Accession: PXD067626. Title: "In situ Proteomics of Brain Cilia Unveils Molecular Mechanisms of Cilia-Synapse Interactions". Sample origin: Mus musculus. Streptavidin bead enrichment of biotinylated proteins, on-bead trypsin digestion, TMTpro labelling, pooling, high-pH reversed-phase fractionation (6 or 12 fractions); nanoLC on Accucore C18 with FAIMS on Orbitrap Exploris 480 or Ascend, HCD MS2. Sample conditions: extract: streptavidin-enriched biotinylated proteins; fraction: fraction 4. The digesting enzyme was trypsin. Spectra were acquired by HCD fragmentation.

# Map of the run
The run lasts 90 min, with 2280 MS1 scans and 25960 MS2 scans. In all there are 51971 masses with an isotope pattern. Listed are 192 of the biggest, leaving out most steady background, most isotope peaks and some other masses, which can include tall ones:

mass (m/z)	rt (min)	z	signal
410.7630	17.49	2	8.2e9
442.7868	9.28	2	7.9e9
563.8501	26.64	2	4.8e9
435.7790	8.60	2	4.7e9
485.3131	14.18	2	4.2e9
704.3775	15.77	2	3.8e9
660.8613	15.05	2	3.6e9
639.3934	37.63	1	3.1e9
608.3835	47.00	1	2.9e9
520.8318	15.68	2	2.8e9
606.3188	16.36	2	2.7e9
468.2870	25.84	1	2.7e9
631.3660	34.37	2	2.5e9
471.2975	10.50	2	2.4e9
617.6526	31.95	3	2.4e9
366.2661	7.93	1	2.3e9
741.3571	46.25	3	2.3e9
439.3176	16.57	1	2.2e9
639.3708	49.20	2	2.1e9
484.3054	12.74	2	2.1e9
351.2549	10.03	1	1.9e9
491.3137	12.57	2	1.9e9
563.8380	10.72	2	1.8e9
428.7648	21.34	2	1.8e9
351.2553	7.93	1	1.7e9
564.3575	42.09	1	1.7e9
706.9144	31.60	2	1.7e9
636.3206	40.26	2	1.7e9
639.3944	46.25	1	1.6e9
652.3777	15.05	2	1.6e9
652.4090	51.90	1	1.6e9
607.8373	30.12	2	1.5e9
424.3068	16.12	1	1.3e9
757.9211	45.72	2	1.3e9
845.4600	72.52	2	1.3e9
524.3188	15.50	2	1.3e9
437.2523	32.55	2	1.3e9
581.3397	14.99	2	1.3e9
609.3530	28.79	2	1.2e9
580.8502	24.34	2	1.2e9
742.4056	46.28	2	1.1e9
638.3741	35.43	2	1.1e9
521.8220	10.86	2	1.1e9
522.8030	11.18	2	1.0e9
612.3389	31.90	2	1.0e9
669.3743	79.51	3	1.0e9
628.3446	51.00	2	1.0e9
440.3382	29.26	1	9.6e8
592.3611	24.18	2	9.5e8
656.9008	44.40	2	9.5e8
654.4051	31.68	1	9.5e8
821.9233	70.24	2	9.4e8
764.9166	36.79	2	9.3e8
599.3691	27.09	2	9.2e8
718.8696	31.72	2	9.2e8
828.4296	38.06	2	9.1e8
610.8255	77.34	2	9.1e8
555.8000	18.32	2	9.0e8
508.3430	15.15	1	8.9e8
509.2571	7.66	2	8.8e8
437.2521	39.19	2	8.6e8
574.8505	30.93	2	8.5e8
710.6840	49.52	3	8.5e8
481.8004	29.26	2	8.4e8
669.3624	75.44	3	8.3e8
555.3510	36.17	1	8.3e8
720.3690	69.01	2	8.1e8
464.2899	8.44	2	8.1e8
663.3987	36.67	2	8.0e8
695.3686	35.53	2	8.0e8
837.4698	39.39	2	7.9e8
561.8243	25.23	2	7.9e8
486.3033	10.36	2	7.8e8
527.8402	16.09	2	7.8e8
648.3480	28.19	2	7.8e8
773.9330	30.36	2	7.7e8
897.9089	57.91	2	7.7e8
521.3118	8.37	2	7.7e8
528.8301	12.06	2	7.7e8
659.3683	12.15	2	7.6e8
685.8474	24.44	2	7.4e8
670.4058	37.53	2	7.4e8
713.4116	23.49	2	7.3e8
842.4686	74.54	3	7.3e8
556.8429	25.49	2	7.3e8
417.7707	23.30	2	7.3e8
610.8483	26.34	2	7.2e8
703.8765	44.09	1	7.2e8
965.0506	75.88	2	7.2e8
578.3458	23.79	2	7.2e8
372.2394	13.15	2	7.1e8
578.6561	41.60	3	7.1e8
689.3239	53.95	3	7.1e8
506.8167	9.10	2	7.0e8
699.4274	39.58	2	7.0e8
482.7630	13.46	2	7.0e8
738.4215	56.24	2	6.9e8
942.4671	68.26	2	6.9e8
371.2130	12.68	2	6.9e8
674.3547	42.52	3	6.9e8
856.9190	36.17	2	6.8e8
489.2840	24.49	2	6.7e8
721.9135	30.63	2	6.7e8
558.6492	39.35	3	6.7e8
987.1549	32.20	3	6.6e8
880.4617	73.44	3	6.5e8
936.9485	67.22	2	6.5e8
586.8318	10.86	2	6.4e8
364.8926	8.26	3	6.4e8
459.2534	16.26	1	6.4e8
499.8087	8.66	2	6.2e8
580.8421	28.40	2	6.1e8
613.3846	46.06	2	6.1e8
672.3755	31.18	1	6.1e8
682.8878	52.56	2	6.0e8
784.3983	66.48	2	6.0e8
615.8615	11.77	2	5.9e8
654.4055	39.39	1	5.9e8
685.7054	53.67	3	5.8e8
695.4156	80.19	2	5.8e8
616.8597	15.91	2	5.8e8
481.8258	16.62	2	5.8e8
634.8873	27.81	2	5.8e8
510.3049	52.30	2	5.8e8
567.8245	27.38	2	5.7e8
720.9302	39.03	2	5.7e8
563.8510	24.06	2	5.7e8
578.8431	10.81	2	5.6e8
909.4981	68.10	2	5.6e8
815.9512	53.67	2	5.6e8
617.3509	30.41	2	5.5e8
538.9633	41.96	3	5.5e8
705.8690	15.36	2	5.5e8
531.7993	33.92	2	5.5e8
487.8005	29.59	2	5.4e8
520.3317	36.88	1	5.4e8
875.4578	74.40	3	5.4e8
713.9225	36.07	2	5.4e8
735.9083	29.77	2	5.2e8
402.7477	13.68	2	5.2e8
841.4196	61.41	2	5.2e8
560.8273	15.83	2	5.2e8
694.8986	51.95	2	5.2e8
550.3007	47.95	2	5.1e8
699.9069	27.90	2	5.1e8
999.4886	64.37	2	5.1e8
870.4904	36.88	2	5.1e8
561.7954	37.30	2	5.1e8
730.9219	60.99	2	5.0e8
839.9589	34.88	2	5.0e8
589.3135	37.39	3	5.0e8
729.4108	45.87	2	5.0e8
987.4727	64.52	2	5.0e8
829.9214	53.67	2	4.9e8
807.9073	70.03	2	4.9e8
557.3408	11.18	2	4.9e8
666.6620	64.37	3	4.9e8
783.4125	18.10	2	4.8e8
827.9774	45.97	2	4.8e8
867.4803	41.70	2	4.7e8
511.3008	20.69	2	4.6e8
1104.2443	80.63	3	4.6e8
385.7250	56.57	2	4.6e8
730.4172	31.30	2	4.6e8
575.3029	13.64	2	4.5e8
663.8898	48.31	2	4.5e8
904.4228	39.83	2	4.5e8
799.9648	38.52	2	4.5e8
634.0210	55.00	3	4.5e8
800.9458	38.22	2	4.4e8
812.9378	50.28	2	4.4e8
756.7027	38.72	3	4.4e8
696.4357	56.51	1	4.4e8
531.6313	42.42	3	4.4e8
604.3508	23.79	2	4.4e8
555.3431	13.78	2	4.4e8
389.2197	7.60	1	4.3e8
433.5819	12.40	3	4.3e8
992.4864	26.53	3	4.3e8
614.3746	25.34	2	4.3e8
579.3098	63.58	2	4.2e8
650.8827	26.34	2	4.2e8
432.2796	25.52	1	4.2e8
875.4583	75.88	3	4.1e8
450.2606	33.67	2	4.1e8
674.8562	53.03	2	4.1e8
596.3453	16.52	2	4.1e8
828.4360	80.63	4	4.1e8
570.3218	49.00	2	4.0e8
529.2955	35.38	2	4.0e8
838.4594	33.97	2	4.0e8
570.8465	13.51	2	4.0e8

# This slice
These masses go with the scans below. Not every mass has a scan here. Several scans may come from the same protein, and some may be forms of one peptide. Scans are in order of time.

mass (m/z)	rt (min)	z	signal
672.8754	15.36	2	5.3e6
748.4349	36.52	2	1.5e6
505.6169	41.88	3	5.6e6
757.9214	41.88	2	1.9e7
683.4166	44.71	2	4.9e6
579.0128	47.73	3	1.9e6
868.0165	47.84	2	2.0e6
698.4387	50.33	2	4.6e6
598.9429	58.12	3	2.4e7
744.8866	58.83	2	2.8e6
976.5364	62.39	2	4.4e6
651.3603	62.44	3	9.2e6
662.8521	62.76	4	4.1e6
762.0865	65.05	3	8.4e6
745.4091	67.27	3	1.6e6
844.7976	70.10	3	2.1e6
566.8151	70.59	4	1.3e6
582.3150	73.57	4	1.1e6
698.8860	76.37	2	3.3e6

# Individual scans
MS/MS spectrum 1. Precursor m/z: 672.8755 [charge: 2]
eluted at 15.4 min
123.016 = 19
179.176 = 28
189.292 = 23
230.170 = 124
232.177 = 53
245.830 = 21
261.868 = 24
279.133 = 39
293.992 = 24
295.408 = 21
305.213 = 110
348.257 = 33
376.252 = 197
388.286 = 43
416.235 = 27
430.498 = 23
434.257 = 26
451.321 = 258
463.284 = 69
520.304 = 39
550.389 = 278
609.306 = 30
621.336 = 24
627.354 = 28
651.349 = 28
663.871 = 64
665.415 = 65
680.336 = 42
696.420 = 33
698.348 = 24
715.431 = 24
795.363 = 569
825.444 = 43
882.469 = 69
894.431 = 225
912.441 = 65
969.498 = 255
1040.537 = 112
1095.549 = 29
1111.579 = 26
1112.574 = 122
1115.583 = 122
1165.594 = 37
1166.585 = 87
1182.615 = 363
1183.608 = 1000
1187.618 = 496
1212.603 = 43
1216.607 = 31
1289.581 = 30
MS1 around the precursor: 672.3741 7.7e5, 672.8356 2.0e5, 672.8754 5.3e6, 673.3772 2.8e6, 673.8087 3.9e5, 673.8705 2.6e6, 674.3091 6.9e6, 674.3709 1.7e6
Match: [TMTpro]-ASGC[Carbamidomethyl]DVK[TMTpro] - 99%
From: AHNAK nucleoprotein (Ahnak, E9Q616)
Peaks accounted for:
mz,ion
451.321,y(1)
550.389,y(2)
665.415,y(3)
825.444,y(4)
882.469,y(5)
969.498,y(6)
376.252,b(1)
463.284,b(2)
520.304,b(3)
680.336,b(4)
795.363,b(5)
894.431,b(6)
348.257,a(1)
663.871,precursor-H2O²⁺
305.213,tag ion

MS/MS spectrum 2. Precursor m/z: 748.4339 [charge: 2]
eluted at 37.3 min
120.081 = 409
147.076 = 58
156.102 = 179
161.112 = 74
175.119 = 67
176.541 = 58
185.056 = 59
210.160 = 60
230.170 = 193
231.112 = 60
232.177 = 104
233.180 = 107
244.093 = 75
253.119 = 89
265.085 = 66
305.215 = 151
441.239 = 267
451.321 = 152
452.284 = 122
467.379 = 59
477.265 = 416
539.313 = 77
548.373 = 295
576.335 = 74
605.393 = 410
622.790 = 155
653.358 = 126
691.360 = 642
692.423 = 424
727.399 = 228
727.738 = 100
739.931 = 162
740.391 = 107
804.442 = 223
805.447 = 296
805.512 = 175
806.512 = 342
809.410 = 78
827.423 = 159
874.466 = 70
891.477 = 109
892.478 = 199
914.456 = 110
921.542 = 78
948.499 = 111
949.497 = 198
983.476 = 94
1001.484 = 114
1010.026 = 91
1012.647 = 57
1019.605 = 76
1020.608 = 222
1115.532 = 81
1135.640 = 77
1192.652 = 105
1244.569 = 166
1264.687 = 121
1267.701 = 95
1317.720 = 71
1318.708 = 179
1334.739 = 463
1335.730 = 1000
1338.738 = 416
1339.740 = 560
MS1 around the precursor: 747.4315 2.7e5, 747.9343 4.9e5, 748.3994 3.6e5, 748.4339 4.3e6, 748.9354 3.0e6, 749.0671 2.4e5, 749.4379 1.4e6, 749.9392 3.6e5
Match: [TMTpro]-GDVDISGPK[TMTpro] - 99%
From: AHNAK nucleoprotein (Ahnak, E9Q616)
Peaks accounted for:
mz,ion
451.321,y(1)
548.373,y(2)
605.393,y(3)
692.423,y(4)
805.512,y(5)
1019.605,y(7)
477.265,b(2)
576.335,b(3)
691.360,b(4)
804.442,b(5)
891.477,b(6)
948.499,b(7)
739.931,precursor-NH3²⁺
305.215,tag ion

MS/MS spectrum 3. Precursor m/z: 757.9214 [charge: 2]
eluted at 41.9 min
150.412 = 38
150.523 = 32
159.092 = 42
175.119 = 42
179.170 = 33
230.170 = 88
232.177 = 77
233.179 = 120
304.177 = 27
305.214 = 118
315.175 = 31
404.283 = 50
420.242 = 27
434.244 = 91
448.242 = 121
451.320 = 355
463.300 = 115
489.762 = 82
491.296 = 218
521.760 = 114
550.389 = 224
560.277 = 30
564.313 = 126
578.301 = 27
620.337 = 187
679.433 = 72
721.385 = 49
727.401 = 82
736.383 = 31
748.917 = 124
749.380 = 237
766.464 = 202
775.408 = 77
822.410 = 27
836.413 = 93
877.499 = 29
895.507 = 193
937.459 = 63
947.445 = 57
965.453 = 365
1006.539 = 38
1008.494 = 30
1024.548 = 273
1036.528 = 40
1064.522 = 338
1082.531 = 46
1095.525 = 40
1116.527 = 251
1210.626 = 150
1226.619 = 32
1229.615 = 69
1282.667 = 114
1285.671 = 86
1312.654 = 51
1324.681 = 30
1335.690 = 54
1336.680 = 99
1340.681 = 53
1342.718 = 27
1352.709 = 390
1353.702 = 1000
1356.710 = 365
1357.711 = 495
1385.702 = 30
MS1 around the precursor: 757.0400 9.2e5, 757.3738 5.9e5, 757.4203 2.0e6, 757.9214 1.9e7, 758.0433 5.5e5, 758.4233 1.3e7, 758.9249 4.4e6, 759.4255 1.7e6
Match: [TMTpro]-WEESEVK[TMTpro] - 99%
From: AHNAK nucleoprotein (Ahnak, E9Q616)
Peaks accounted for:
mz,ion
451.320,y(1)
550.389,y(2)
679.433,y(3)
766.464,y(4)
895.507,y(5)
1024.548,y(6)
491.296,b(1)
620.337,b(2)
749.380,b(3)
836.413,b(4)
965.453,b(5)
1064.522,b(6)
877.499,y(5)-H2O
1006.539,y(6)-H2O
947.445,b(5)-H2O
463.300,a(1)
721.385,a(3)
937.459,a(5)
1036.528,a(6)
748.917,precursor-H2O²⁺
159.092,imm W
305.214,tag ion

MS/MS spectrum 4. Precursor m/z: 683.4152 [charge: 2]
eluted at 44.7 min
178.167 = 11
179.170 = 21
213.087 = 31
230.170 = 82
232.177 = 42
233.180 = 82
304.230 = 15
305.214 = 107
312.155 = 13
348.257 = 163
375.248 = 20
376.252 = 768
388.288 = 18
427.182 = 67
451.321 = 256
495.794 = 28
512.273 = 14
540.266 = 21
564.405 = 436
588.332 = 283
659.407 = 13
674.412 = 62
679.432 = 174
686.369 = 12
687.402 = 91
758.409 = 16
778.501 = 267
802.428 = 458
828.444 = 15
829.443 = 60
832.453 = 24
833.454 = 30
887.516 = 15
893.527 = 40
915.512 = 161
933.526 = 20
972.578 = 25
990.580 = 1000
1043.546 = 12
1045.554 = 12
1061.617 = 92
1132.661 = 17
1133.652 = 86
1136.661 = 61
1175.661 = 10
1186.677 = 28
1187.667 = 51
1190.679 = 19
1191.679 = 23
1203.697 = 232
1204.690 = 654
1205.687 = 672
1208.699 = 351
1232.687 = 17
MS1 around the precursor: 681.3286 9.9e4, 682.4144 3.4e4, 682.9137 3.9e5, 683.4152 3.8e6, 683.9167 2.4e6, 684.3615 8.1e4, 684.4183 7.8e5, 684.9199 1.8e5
Match: [TMTpro]-APDVDIK[TMTpro] - 99%
From: AHNAK nucleoprotein (Ahnak, E9Q616)
Peaks accounted for:
mz,ion
451.321,y(1)
564.405,y(2)
679.432,y(3)
778.501,y(4)
893.527,y(5)
990.580,y(6)
495.794,y(6)²⁺
376.252,b(1)
588.332,b(3)
687.402,b(4)
802.428,b(5)
915.512,b(6)
972.578,y(6)-H2O
348.257,a(1)
659.407,a(4)
887.516,a(6)
674.412,precursor-H2O²⁺
213.087,internal PD
312.155,internal PDV
427.182,internal PDVD
540.266,internal PDVDI
305.214,tag ion

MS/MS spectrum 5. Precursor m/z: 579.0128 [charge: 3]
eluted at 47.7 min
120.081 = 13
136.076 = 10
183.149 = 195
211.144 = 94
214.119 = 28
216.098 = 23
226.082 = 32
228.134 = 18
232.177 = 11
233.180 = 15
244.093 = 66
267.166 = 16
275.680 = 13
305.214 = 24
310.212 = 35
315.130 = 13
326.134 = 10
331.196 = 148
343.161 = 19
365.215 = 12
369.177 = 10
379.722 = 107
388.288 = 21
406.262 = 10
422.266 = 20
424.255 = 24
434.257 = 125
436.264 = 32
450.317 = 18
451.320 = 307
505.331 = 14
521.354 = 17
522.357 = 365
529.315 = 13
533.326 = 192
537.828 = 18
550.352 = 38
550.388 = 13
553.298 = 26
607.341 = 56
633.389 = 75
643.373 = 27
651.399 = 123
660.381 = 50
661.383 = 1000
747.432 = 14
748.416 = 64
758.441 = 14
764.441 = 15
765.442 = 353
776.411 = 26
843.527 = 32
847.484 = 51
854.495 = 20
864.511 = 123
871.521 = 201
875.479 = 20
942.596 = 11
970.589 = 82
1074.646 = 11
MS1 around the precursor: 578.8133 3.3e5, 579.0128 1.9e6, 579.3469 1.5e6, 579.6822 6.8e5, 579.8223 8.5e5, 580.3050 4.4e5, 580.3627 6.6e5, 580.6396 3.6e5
Match: [TMTpro]-EVQPLVNEAK[TMTpro] - 99%
From: Cytoplasmic dynein 2 heavy chain 1 (Dync2h1, Q45VK7)
Peaks accounted for:
mz,ion
451.320,y(1)
522.357,y(2)
651.399,y(3)
765.442,y(4)
864.511,y(5)
1074.646,y(7)
537.828,y(7)²⁺
434.257,b(1)
533.326,b(2)
661.383,b(3)
758.441,b(4)
871.521,b(5)
970.589,b(6)
747.432,y(4)-H2O
748.416,y(4)-NH3
847.484,y(5)-NH3
529.315,y(7)-NH3²⁺
643.373,b(3)-H2O
854.495,b(5)-NH3
406.262,a(1)
505.331,a(2)
633.389,a(3)
843.527,a(5)
942.596,a(6)
183.149,internal PL-CO
211.144,internal PL
214.119,internal VN
216.098,internal NE-CO
226.082,internal NE-H2O
228.134,internal VQ
244.093,internal NE
310.212,internal PLV
315.130,internal NEA
343.161,internal VNE
424.255,internal PLVN
553.298,internal PLVNE
305.214,tag ion

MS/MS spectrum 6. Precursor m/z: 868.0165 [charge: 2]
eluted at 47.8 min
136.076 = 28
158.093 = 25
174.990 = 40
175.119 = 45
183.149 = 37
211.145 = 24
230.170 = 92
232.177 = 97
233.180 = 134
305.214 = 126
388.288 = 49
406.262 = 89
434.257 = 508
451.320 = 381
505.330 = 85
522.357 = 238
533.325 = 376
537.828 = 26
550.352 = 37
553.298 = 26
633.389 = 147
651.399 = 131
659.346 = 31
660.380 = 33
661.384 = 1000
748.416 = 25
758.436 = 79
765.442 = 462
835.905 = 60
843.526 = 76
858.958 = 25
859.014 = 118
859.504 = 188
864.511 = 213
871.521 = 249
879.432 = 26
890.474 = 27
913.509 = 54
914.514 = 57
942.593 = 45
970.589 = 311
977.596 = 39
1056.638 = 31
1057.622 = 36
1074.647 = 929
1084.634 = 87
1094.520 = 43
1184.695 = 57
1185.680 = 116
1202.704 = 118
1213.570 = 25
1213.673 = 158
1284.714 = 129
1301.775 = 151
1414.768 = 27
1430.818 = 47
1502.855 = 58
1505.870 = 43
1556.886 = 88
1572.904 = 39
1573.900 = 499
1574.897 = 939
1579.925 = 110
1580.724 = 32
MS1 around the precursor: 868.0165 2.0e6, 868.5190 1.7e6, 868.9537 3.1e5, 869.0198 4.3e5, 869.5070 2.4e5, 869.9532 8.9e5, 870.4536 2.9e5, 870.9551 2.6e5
Same neutral mass as scan 5, in a different charge state and at about the same time. Recurring here: that scan's b(6), y(1), y(2), y(3), y(4), y(5), y(7) and y(7)²⁺.
Match: [TMTpro]-EVQPLVNEAK[TMTpro] - 99%
From: Cytoplasmic dynein 2 heavy chain 1 (Dync2h1, Q45VK7)
Peaks accounted for:
mz,ion
451.320,y(1)
522.357,y(2)
651.399,y(3)
765.442,y(4)
864.511,y(5)
977.596,y(6)
1074.647,y(7)
537.828,y(7)²⁺
1202.704,y(8)
1301.775,y(9)
434.257,b(1)
533.325,b(2)
661.384,b(3)
758.436,b(4)
871.521,b(5)
970.589,b(6)
1084.634,b(7)
1213.673,b(8)
1284.714,b(9)
748.416,y(4)-NH3
1056.638,y(7)-H2O
1057.622,y(7)-NH3
1184.695,y(8)-H2O
1185.680,y(8)-NH3
406.262,a(1)
505.330,a(2)
633.389,a(3)
843.526,a(5)
942.593,a(6)
859.014,precursor-H2O²⁺
859.504,precursor-NH3²⁺
183.149,internal PL-CO
211.145,internal PL
553.298,internal PLVNE
305.214,tag ion

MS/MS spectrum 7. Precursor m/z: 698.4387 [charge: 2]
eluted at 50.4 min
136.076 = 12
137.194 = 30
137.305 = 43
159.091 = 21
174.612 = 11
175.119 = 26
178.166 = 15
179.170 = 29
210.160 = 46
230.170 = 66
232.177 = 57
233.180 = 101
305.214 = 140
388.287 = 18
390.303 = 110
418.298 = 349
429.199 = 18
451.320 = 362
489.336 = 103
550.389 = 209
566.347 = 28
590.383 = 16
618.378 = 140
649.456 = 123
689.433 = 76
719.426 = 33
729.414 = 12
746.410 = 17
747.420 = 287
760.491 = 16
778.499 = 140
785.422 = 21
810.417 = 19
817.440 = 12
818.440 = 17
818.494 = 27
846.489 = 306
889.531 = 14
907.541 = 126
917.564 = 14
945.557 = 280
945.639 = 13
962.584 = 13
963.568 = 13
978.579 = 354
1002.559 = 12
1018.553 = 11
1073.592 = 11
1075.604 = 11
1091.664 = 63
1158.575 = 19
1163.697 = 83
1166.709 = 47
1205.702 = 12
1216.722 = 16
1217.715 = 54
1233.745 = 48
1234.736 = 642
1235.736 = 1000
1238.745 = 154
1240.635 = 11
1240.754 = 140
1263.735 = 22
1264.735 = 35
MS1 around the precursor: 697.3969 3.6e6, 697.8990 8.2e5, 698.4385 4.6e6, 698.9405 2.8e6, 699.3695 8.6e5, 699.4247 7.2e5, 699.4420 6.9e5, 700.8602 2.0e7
Match: [TMTpro]-IAEEVVK[TMTpro] - 99%
From: Cytoplasmic dynein 2 heavy chain 1 (Dync2h1, Q45VK7)
Peaks accounted for:
mz,ion
451.320,y(1)
550.389,y(2)
649.456,y(3)
778.499,y(4)
907.541,y(5)
978.579,y(6)
418.298,b(1)
489.336,b(2)
618.378,b(3)
747.420,b(4)
846.489,b(5)
945.557,b(6)
760.491,y(4)-H2O
889.531,y(5)-H2O
729.414,b(4)-H2O
390.303,a(1)
590.383,a(3)
719.426,a(4)
818.494,a(5)
917.564,a(6)
689.433,precursor-H2O²⁺
429.199,internal AEEV
305.214,tag ion

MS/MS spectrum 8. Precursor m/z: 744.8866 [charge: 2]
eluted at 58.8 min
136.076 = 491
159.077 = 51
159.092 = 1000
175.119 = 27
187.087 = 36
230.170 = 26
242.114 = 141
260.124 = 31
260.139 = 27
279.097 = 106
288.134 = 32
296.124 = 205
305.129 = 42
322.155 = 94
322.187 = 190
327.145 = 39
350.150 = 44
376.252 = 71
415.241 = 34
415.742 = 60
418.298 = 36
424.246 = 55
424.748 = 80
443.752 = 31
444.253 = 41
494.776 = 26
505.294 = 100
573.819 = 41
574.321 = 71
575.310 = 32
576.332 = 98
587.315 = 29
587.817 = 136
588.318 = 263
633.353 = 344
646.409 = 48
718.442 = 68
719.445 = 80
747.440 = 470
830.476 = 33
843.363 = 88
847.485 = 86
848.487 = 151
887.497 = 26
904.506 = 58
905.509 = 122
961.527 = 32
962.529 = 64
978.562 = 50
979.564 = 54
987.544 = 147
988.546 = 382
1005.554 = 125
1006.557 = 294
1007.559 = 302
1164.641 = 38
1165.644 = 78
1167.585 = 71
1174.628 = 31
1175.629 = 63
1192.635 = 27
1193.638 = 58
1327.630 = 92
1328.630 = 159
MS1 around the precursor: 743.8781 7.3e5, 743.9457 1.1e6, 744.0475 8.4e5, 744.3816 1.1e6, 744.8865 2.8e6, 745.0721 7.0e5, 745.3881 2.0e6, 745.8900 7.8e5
Match: [TMTpro]-IIDYNEDFR - 90%
From: Cytoplasmic dynein 2 heavy chain 1 (Dync2h1, Q45VK7)
Peaks accounted for:
mz,ion
175.119,y(1)
322.187,y(2)
843.363,y(6)
418.298,b(1)
646.409,b(3)
1167.585,b(7)
905.509,b(5)-H2O
136.076,imm Y

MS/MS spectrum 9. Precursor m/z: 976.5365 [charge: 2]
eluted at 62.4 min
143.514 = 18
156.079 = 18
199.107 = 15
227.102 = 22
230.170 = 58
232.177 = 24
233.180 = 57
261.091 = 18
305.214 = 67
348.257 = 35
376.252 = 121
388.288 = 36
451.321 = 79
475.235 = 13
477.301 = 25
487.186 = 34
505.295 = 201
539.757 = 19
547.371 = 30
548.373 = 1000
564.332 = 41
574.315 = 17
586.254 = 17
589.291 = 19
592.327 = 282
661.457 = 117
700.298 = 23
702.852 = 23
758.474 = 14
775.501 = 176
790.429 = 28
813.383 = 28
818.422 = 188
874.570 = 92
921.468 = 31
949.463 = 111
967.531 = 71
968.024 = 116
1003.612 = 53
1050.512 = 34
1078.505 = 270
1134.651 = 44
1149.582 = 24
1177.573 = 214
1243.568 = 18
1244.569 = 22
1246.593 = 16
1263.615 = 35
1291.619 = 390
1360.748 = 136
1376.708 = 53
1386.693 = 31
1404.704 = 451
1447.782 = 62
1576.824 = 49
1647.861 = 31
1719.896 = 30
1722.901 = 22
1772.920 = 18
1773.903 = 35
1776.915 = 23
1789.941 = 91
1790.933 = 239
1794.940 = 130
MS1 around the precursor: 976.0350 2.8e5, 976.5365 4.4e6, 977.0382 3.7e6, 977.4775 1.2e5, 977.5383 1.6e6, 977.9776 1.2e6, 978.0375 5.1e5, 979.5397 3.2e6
Match: [TMTpro]-AESPEMEVNLPK[TMTpro] - 99%
From: AHNAK nucleoprotein (Ahnak, E9Q616)
Peaks accounted for:
mz,ion
451.321,y(1)
548.373,y(2)
661.457,y(3)
775.501,y(4)
874.570,y(5)
1003.612,y(6)
1134.651,y(7)
1360.748,y(9)
1447.782,y(10)
1576.824,y(11)
376.252,b(1)
505.295,b(2)
592.327,b(3)
818.422,b(5)
949.463,b(6)
1078.505,b(7)
1177.573,b(8)
1291.619,b(9)
1404.704,b(10)
758.474,y(4)-NH3
574.315,b(3)-H2O
1386.693,b(10)-H2O
348.257,a(1)
477.301,a(2)
564.332,a(3)
790.429,a(5)
921.468,a(6)
1050.512,a(7)
1149.582,a(8)
1263.615,a(9)
1376.708,a(10)
967.531,precursor-H2O²⁺
968.024,precursor-NH3²⁺
199.107,internal PE-CO
227.102,internal PE
261.091,internal EM
487.186,internal PEME
586.254,internal PEMEV
700.298,internal PEMEVN
305.214,tag ion

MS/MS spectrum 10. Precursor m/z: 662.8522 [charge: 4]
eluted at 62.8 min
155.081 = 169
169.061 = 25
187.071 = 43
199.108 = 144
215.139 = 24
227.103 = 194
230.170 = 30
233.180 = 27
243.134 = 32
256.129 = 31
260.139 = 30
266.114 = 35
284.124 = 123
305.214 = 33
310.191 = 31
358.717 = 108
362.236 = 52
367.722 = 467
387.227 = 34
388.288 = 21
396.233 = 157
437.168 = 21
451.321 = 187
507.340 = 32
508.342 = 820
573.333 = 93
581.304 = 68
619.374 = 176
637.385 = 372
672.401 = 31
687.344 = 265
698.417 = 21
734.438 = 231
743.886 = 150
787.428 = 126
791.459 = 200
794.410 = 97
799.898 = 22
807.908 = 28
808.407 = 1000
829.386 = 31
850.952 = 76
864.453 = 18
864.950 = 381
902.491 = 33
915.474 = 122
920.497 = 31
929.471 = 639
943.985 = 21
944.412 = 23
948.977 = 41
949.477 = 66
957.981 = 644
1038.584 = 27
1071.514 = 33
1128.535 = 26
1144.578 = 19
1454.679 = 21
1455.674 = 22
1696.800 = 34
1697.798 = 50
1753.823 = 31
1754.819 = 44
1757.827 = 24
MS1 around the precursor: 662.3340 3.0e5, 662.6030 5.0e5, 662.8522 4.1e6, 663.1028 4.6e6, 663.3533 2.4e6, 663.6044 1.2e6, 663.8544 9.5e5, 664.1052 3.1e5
Match: [TMTpro]-GPNVDMSRPDIEIEGPEGK[TMTpro] - 99%
From: AHNAK nucleoprotein (Ahnak, E9Q616)
Peaks accounted for:
mz,ion
451.321,y(1)
508.342,y(2)
637.385,y(3)
734.438,y(4)
367.722,y(4)²⁺
791.459,y(5)
396.233,y(5)²⁺
920.497,y(6)
362.236,b(1)
573.333,b(3)
672.401,b(4)
787.428,b(5)
581.304,b(8)²⁺
687.344,b(10)²⁺
743.886,b(11)²⁺
808.407,b(12)²⁺
864.950,b(13)²⁺
929.471,b(14)²⁺
957.981,b(15)²⁺
619.374,y(3)-H2O
310.191,y(3)-H2O²⁺
358.717,y(4)-H2O²⁺
387.227,y(5)-H2O²⁺
902.491,y(6)-H2O
1144.578,b(8)-NH3
799.898,b(12)-NH3²⁺
948.977,b(15)-H2O²⁺
949.477,b(15)-NH3²⁺
155.081,internal GP
169.061,internal EG-H2O
187.071,internal EG
199.108,internal PE-CO
215.139,internal IE-CO
227.103,internal PE
243.134,internal IE
266.114,internal EGP-H2O
284.124,internal EGP
305.214,tag ion

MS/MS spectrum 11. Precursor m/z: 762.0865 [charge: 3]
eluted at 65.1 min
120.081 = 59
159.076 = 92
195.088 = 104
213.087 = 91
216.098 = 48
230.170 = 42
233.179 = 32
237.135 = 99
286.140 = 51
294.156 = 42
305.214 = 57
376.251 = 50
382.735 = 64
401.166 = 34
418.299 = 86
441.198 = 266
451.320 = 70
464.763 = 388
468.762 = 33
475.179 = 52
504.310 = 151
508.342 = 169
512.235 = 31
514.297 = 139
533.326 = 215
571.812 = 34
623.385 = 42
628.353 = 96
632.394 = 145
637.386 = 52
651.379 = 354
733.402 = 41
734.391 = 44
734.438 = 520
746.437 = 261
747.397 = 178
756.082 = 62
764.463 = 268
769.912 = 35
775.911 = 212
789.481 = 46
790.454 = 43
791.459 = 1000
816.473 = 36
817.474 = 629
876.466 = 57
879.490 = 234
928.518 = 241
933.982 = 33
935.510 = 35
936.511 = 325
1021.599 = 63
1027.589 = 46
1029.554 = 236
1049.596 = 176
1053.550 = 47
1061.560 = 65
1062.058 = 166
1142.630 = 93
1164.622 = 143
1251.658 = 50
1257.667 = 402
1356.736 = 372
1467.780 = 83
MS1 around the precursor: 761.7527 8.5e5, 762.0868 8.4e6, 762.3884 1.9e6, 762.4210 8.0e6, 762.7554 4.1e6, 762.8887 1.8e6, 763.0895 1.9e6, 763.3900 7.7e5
Match: [TMTpro]-LDVNAPDIDVHGPEGK[TMTpro] - 99%
From: AHNAK nucleoprotein (Ahnak, E9Q616)
Peaks accounted for:
mz,ion
451.320,y(1)
508.342,y(2)
637.386,y(3)
734.438,y(4)
791.459,y(5)
928.518,y(6)
464.763,y(6)²⁺
1027.589,y(7)
514.297,y(7)²⁺
571.812,y(8)²⁺
628.353,y(9)²⁺
1467.780,y(11)
734.391,y(11)²⁺
769.912,y(12)²⁺
876.466,y(14)²⁺
933.982,y(15)²⁺
418.299,b(1)
533.326,b(2)
632.394,b(3)
746.437,b(4)
817.474,b(5)
1029.554,b(7)
1142.630,b(8)
1257.667,b(9)
1356.736,b(10)
747.397,b(11)²⁺
775.911,b(12)²⁺
789.481,a(5)
756.082,precursor-H2O³⁺
195.088,internal HG
213.087,internal PD
237.135,internal VH
294.156,internal VHG
441.198,internal PDID
305.214,tag ion

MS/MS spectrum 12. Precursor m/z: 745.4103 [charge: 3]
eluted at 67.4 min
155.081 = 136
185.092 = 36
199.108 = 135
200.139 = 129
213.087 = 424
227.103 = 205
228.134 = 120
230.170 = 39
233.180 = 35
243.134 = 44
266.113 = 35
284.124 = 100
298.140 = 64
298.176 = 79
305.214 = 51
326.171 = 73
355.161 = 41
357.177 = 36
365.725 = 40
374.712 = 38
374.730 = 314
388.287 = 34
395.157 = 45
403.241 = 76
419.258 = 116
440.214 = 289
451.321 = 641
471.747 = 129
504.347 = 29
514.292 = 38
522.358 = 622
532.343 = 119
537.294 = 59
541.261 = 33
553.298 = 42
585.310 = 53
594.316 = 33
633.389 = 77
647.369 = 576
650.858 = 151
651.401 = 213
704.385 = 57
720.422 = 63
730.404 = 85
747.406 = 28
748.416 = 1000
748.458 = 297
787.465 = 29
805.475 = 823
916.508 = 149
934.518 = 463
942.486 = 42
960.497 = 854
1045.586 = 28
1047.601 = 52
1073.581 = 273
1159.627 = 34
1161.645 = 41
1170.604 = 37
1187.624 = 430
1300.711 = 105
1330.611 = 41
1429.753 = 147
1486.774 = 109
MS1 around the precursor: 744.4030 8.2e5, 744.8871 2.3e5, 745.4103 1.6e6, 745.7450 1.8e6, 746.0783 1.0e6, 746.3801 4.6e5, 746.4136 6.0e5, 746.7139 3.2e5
Match: [TMTpro]-NLDTPDINIEGPEAK[TMTpro] - 99%
From: AHNAK nucleoprotein (Ahnak, E9Q616)
Peaks accounted for:
mz,ion
451.321,y(1)
522.358,y(2)
651.401,y(3)
748.458,y(4)
374.730,y(4)²⁺
805.475,y(5)
403.241,y(5)²⁺
934.518,y(6)
1047.601,y(7)
1161.645,y(8)
419.258,b(1)
532.343,b(2)
647.369,b(3)
748.416,b(4)
960.497,b(6)
1073.581,b(7)
1187.624,b(8)
1300.711,b(9)
1429.753,b(10)
1486.774,b(11)
633.389,y(3)-H2O
365.725,y(4)-H2O²⁺
787.465,y(5)-H2O
916.508,y(6)-H2O
730.404,b(4)-H2O
942.486,b(6)-H2O
1170.604,b(8)-NH3
504.347,a(2)
720.422,a(4)
1045.586,a(7)
1159.627,a(8)
155.081,internal GP
185.092,internal PD-CO
199.108,internal TP
200.139,internal IN-CO
213.087,internal PD
227.103,internal PE
228.134,internal IN
243.134,internal IE
266.113,internal EGP-H2O
284.124,internal EGP
298.140,internal PEA
326.171,internal PDI
355.161,internal GPEA
357.177,internal NIE
440.214,internal PDIN
553.298,internal PDINI
305.214,tag ion

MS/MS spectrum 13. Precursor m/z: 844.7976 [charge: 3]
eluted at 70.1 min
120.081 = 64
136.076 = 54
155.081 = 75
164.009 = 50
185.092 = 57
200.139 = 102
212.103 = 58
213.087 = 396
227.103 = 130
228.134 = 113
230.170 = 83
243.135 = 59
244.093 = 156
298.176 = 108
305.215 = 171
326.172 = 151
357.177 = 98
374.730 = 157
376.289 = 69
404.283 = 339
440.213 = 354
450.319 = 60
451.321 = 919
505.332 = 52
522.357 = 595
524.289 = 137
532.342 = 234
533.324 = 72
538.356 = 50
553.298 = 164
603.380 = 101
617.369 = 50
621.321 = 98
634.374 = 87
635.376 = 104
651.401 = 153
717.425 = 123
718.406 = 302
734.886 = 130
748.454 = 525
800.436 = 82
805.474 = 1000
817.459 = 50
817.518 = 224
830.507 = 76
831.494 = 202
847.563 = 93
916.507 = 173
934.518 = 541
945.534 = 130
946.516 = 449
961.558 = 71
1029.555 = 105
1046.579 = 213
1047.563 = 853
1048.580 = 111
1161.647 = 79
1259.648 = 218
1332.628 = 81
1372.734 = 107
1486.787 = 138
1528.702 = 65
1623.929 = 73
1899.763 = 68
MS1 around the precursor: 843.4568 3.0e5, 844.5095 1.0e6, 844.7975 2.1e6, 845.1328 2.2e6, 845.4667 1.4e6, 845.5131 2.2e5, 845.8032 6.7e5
Relative to scan 12, the neutral mass is about 298.16 Da heavier. Recurring here: scan 12's y(1), y(2), y(3), y(4), y(4)²⁺, y(5), y(6) and y(8). Shifted by that mass: scan 12's b(1) to 717.425 (b(4) here), b(2) to 830.507 (b(5) here), b(3) to 945.534 (b(6) here), b(4) to 1046.579 (b(7) here).
Match: [TMTpro]-VQANLDTPDINIEGPEAK[TMTpro] - 99%
From: AHNAK nucleoprotein (Ahnak, E9Q616)
Peaks accounted for:
mz,ion
451.321,y(1)
522.357,y(2)
651.401,y(3)
748.454,y(4)
374.730,y(4)²⁺
805.474,y(5)
934.518,y(6)
1161.647,y(8)
404.283,b(1)
532.342,b(2)
603.380,b(3)
717.425,b(4)
830.507,b(5)
945.534,b(6)
1046.579,b(7)
505.332,y(2)-NH3
634.374,y(3)-NH3
916.507,y(6)-H2O
1372.734,y(10)-NH3
1029.555,b(7)-NH3
376.289,a(1)
155.081,internal GP
185.092,internal PD-CO
200.139,internal NL-CO
213.087,internal PD
227.103,internal PE
228.134,internal NL
243.135,internal IE
326.172,internal PDI
357.177,internal NIE
440.213,internal PDIN
553.298,internal PDINI
305.215,tag ion

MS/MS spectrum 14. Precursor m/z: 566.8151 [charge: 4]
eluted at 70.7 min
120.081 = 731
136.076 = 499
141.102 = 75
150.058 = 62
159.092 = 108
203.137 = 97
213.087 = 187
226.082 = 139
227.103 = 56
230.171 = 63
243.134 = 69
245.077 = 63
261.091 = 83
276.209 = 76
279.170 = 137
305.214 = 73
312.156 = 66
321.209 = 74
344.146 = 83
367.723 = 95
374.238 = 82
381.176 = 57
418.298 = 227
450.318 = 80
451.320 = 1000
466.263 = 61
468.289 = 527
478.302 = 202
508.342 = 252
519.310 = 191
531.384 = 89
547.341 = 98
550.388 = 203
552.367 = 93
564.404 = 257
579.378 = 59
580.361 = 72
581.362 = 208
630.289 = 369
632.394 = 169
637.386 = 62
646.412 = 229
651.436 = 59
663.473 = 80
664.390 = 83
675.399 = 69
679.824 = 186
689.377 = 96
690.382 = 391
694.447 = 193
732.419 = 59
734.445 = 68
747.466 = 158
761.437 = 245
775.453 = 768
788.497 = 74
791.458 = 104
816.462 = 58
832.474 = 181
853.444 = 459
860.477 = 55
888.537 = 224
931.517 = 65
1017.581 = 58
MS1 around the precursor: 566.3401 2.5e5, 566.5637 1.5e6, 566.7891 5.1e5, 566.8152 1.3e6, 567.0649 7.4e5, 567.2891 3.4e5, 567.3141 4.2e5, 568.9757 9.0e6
Match: [TMTpro]-VDIEAPDVSIEGPEGK[TMTpro] as its M+1 isotope - 99%
From: AHNAK nucleoprotein (Ahnak, E9Q616)
Peaks accounted for:
mz,ion
451.320,y(1)
508.342,y(2)
637.386,y(3)
734.445,y(4)
367.723,y(4)²⁺
791.458,y(5)
519.310,b(2)
632.394,b(3)
761.437,b(4)
832.474,b(5)
312.156,internal PDV
305.214,tag ion

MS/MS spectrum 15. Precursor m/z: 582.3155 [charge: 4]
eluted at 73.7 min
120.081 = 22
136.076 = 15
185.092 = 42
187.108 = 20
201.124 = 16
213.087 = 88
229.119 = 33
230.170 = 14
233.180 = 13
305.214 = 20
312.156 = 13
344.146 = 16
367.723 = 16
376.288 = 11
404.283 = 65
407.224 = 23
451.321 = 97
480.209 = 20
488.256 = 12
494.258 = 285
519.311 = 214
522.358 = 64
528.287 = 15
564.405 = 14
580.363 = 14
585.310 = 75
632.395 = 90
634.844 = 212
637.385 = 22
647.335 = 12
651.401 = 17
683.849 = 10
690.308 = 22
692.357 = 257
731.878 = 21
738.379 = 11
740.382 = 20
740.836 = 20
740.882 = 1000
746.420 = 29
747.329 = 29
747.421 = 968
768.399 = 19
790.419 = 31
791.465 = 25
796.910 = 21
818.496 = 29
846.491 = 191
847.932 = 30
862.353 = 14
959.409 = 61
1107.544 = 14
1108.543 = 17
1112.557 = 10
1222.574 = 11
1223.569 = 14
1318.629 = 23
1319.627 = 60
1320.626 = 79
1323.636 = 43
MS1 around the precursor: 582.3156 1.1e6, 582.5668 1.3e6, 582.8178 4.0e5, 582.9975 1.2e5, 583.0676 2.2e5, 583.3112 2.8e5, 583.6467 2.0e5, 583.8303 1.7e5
Match: [TMTpro]-VDIDVPDVNIEGPDAK[TMTpro] plus a sodium ion in place of a proton (+21.982 Da), site not determined - 90%
From: AHNAK nucleoprotein (Ahnak, E9Q616)
Peaks accounted for:
mz,ion
451.321,y(1)
522.358,y(2)
637.385,y(3)
367.723,y(4)²⁺
791.465,y(5)
528.287,y(7)²⁺
585.310,y(8)²⁺
634.844,y(9)²⁺
692.357,y(10)²⁺
740.882,y(11)²⁺
790.419,y(12)²⁺
847.932,y(13)²⁺
404.283,b(1)
519.311,b(2)
632.395,b(3)
747.421,b(4)
846.491,b(5)
683.849,y(10)-NH3²⁺
731.878,y(11)-H2O²⁺
376.288,a(1)
818.496,a(5)
185.092,internal PD-CO
201.124,internal DI-CO
213.087,internal PD
229.119,internal DI
312.156,internal DVP
344.146,internal DID
690.308,internal PDVNIE[Cation:Na]
305.214,tag ion

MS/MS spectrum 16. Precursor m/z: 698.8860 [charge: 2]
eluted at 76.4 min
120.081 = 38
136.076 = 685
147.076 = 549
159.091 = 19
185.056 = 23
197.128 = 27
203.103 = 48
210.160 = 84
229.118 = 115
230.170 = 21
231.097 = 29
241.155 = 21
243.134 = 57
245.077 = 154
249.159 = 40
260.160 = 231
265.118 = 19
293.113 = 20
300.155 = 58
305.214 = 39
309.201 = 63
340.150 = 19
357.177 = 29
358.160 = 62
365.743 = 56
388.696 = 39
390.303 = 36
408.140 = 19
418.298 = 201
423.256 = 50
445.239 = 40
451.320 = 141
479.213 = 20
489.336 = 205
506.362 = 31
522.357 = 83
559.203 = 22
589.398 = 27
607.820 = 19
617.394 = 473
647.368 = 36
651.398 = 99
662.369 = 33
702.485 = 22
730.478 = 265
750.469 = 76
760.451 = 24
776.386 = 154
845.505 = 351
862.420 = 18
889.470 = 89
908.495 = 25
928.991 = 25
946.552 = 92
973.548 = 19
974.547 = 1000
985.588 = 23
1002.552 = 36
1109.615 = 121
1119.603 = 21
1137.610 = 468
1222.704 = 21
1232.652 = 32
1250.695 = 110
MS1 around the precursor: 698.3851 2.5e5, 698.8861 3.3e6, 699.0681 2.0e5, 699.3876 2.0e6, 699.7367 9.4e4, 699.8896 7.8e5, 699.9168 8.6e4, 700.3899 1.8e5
Match: [TMTpro]-LAQLDEYLQ - 99%
From: Cytoplasmic dynein 2 heavy chain 1 (Dync2h1, Q45VK7)
Peaks accounted for:
mz,ion
147.076,y(1)
260.160,y(2)
418.298,b(1)
489.336,b(2)
617.394,b(3)
730.478,b(4)
845.505,b(5)
974.547,b(6)
1137.610,b(7)
1250.695,b(8)
243.134,y(2)-NH3
1119.603,b(7)-H2O
390.303,a(1)
589.398,a(3)
702.485,a(4)
946.552,a(6)
1109.615,a(7)
1222.704,a(8)
229.118,internal LD
245.077,internal DE
265.118,internal EY-CO
293.113,internal EY
340.150,internal LDE-H2O
357.177,internal QLD
358.160,internal LDE
408.140,internal DEY
136.076,imm Y
305.214,tag ion

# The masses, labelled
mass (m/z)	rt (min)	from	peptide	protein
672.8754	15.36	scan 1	[TMTpro]-ASGC[Carbamidomethyl]DVK[TMTpro]	Ahnak
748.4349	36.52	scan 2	[TMTpro]-GDVDISGPK[TMTpro]	Ahnak
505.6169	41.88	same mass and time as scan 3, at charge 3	[TMTpro]-WEESEVK[TMTpro]	Ahnak
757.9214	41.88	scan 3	[TMTpro]-WEESEVK[TMTpro]	Ahnak
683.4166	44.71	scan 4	[TMTpro]-APDVDIK[TMTpro]	Ahnak
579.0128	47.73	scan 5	[TMTpro]-EVQPLVNEAK[TMTpro]	Dync2h1
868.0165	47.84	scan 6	[TMTpro]-EVQPLVNEAK[TMTpro]	Dync2h1
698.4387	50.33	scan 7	[TMTpro]-IAEEVVK[TMTpro]	Dync2h1
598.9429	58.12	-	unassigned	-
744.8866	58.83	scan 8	[TMTpro]-IIDYNEDFR	Dync2h1
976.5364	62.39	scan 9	[TMTpro]-AESPEMEVNLPK[TMTpro]	Ahnak
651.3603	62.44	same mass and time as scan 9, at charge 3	[TMTpro]-AESPEMEVNLPK[TMTpro]	Ahnak
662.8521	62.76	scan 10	[TMTpro]-GPNVDMSRPDIEIEGPEGK[TMTpro]	Ahnak
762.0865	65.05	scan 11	[TMTpro]-LDVNAPDIDVHGPEGK[TMTpro]	Ahnak
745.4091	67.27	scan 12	[TMTpro]-NLDTPDINIEGPEAK[TMTpro]	Ahnak
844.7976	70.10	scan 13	[TMTpro]-VQANLDTPDINIEGPEAK[TMTpro]	Ahnak
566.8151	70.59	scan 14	[TMTpro]-VDIEAPDVSIEGPEGK[TMTpro] as its M+1 isotope	Ahnak
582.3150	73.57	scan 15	[TMTpro]-VDIDVPDVNIEGPDAK[TMTpro] + a sodium ion in place of a proton (+21.982 Da) (site open)	Ahnak
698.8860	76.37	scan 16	[TMTpro]-LAQLDEYLQ	Dync2h1

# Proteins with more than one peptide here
- Scans 1, 2, 3, 4, 9, 10, 11, 12, 13, 14 and 15: 11 peptides of AHNAK nucleoprotein (Ahnak, E9Q616). These scans cover residues 891-902, 1097-1103, 1287-1302, 1413-1428, 2401-2419, 2988-3003, 3037-3045, 4944-4961, 5279-5285 and 5473-5479 of its 5656 residues.
- Scans 5, 6, 7, 8 and 16: 4 peptides of Cytoplasmic dynein 2 heavy chain 1 (Dync2h1, Q45VK7). These scans cover residues 1332-1340, 2959-2965, 2979-2988 and 3358-3366 of its 4306 residues.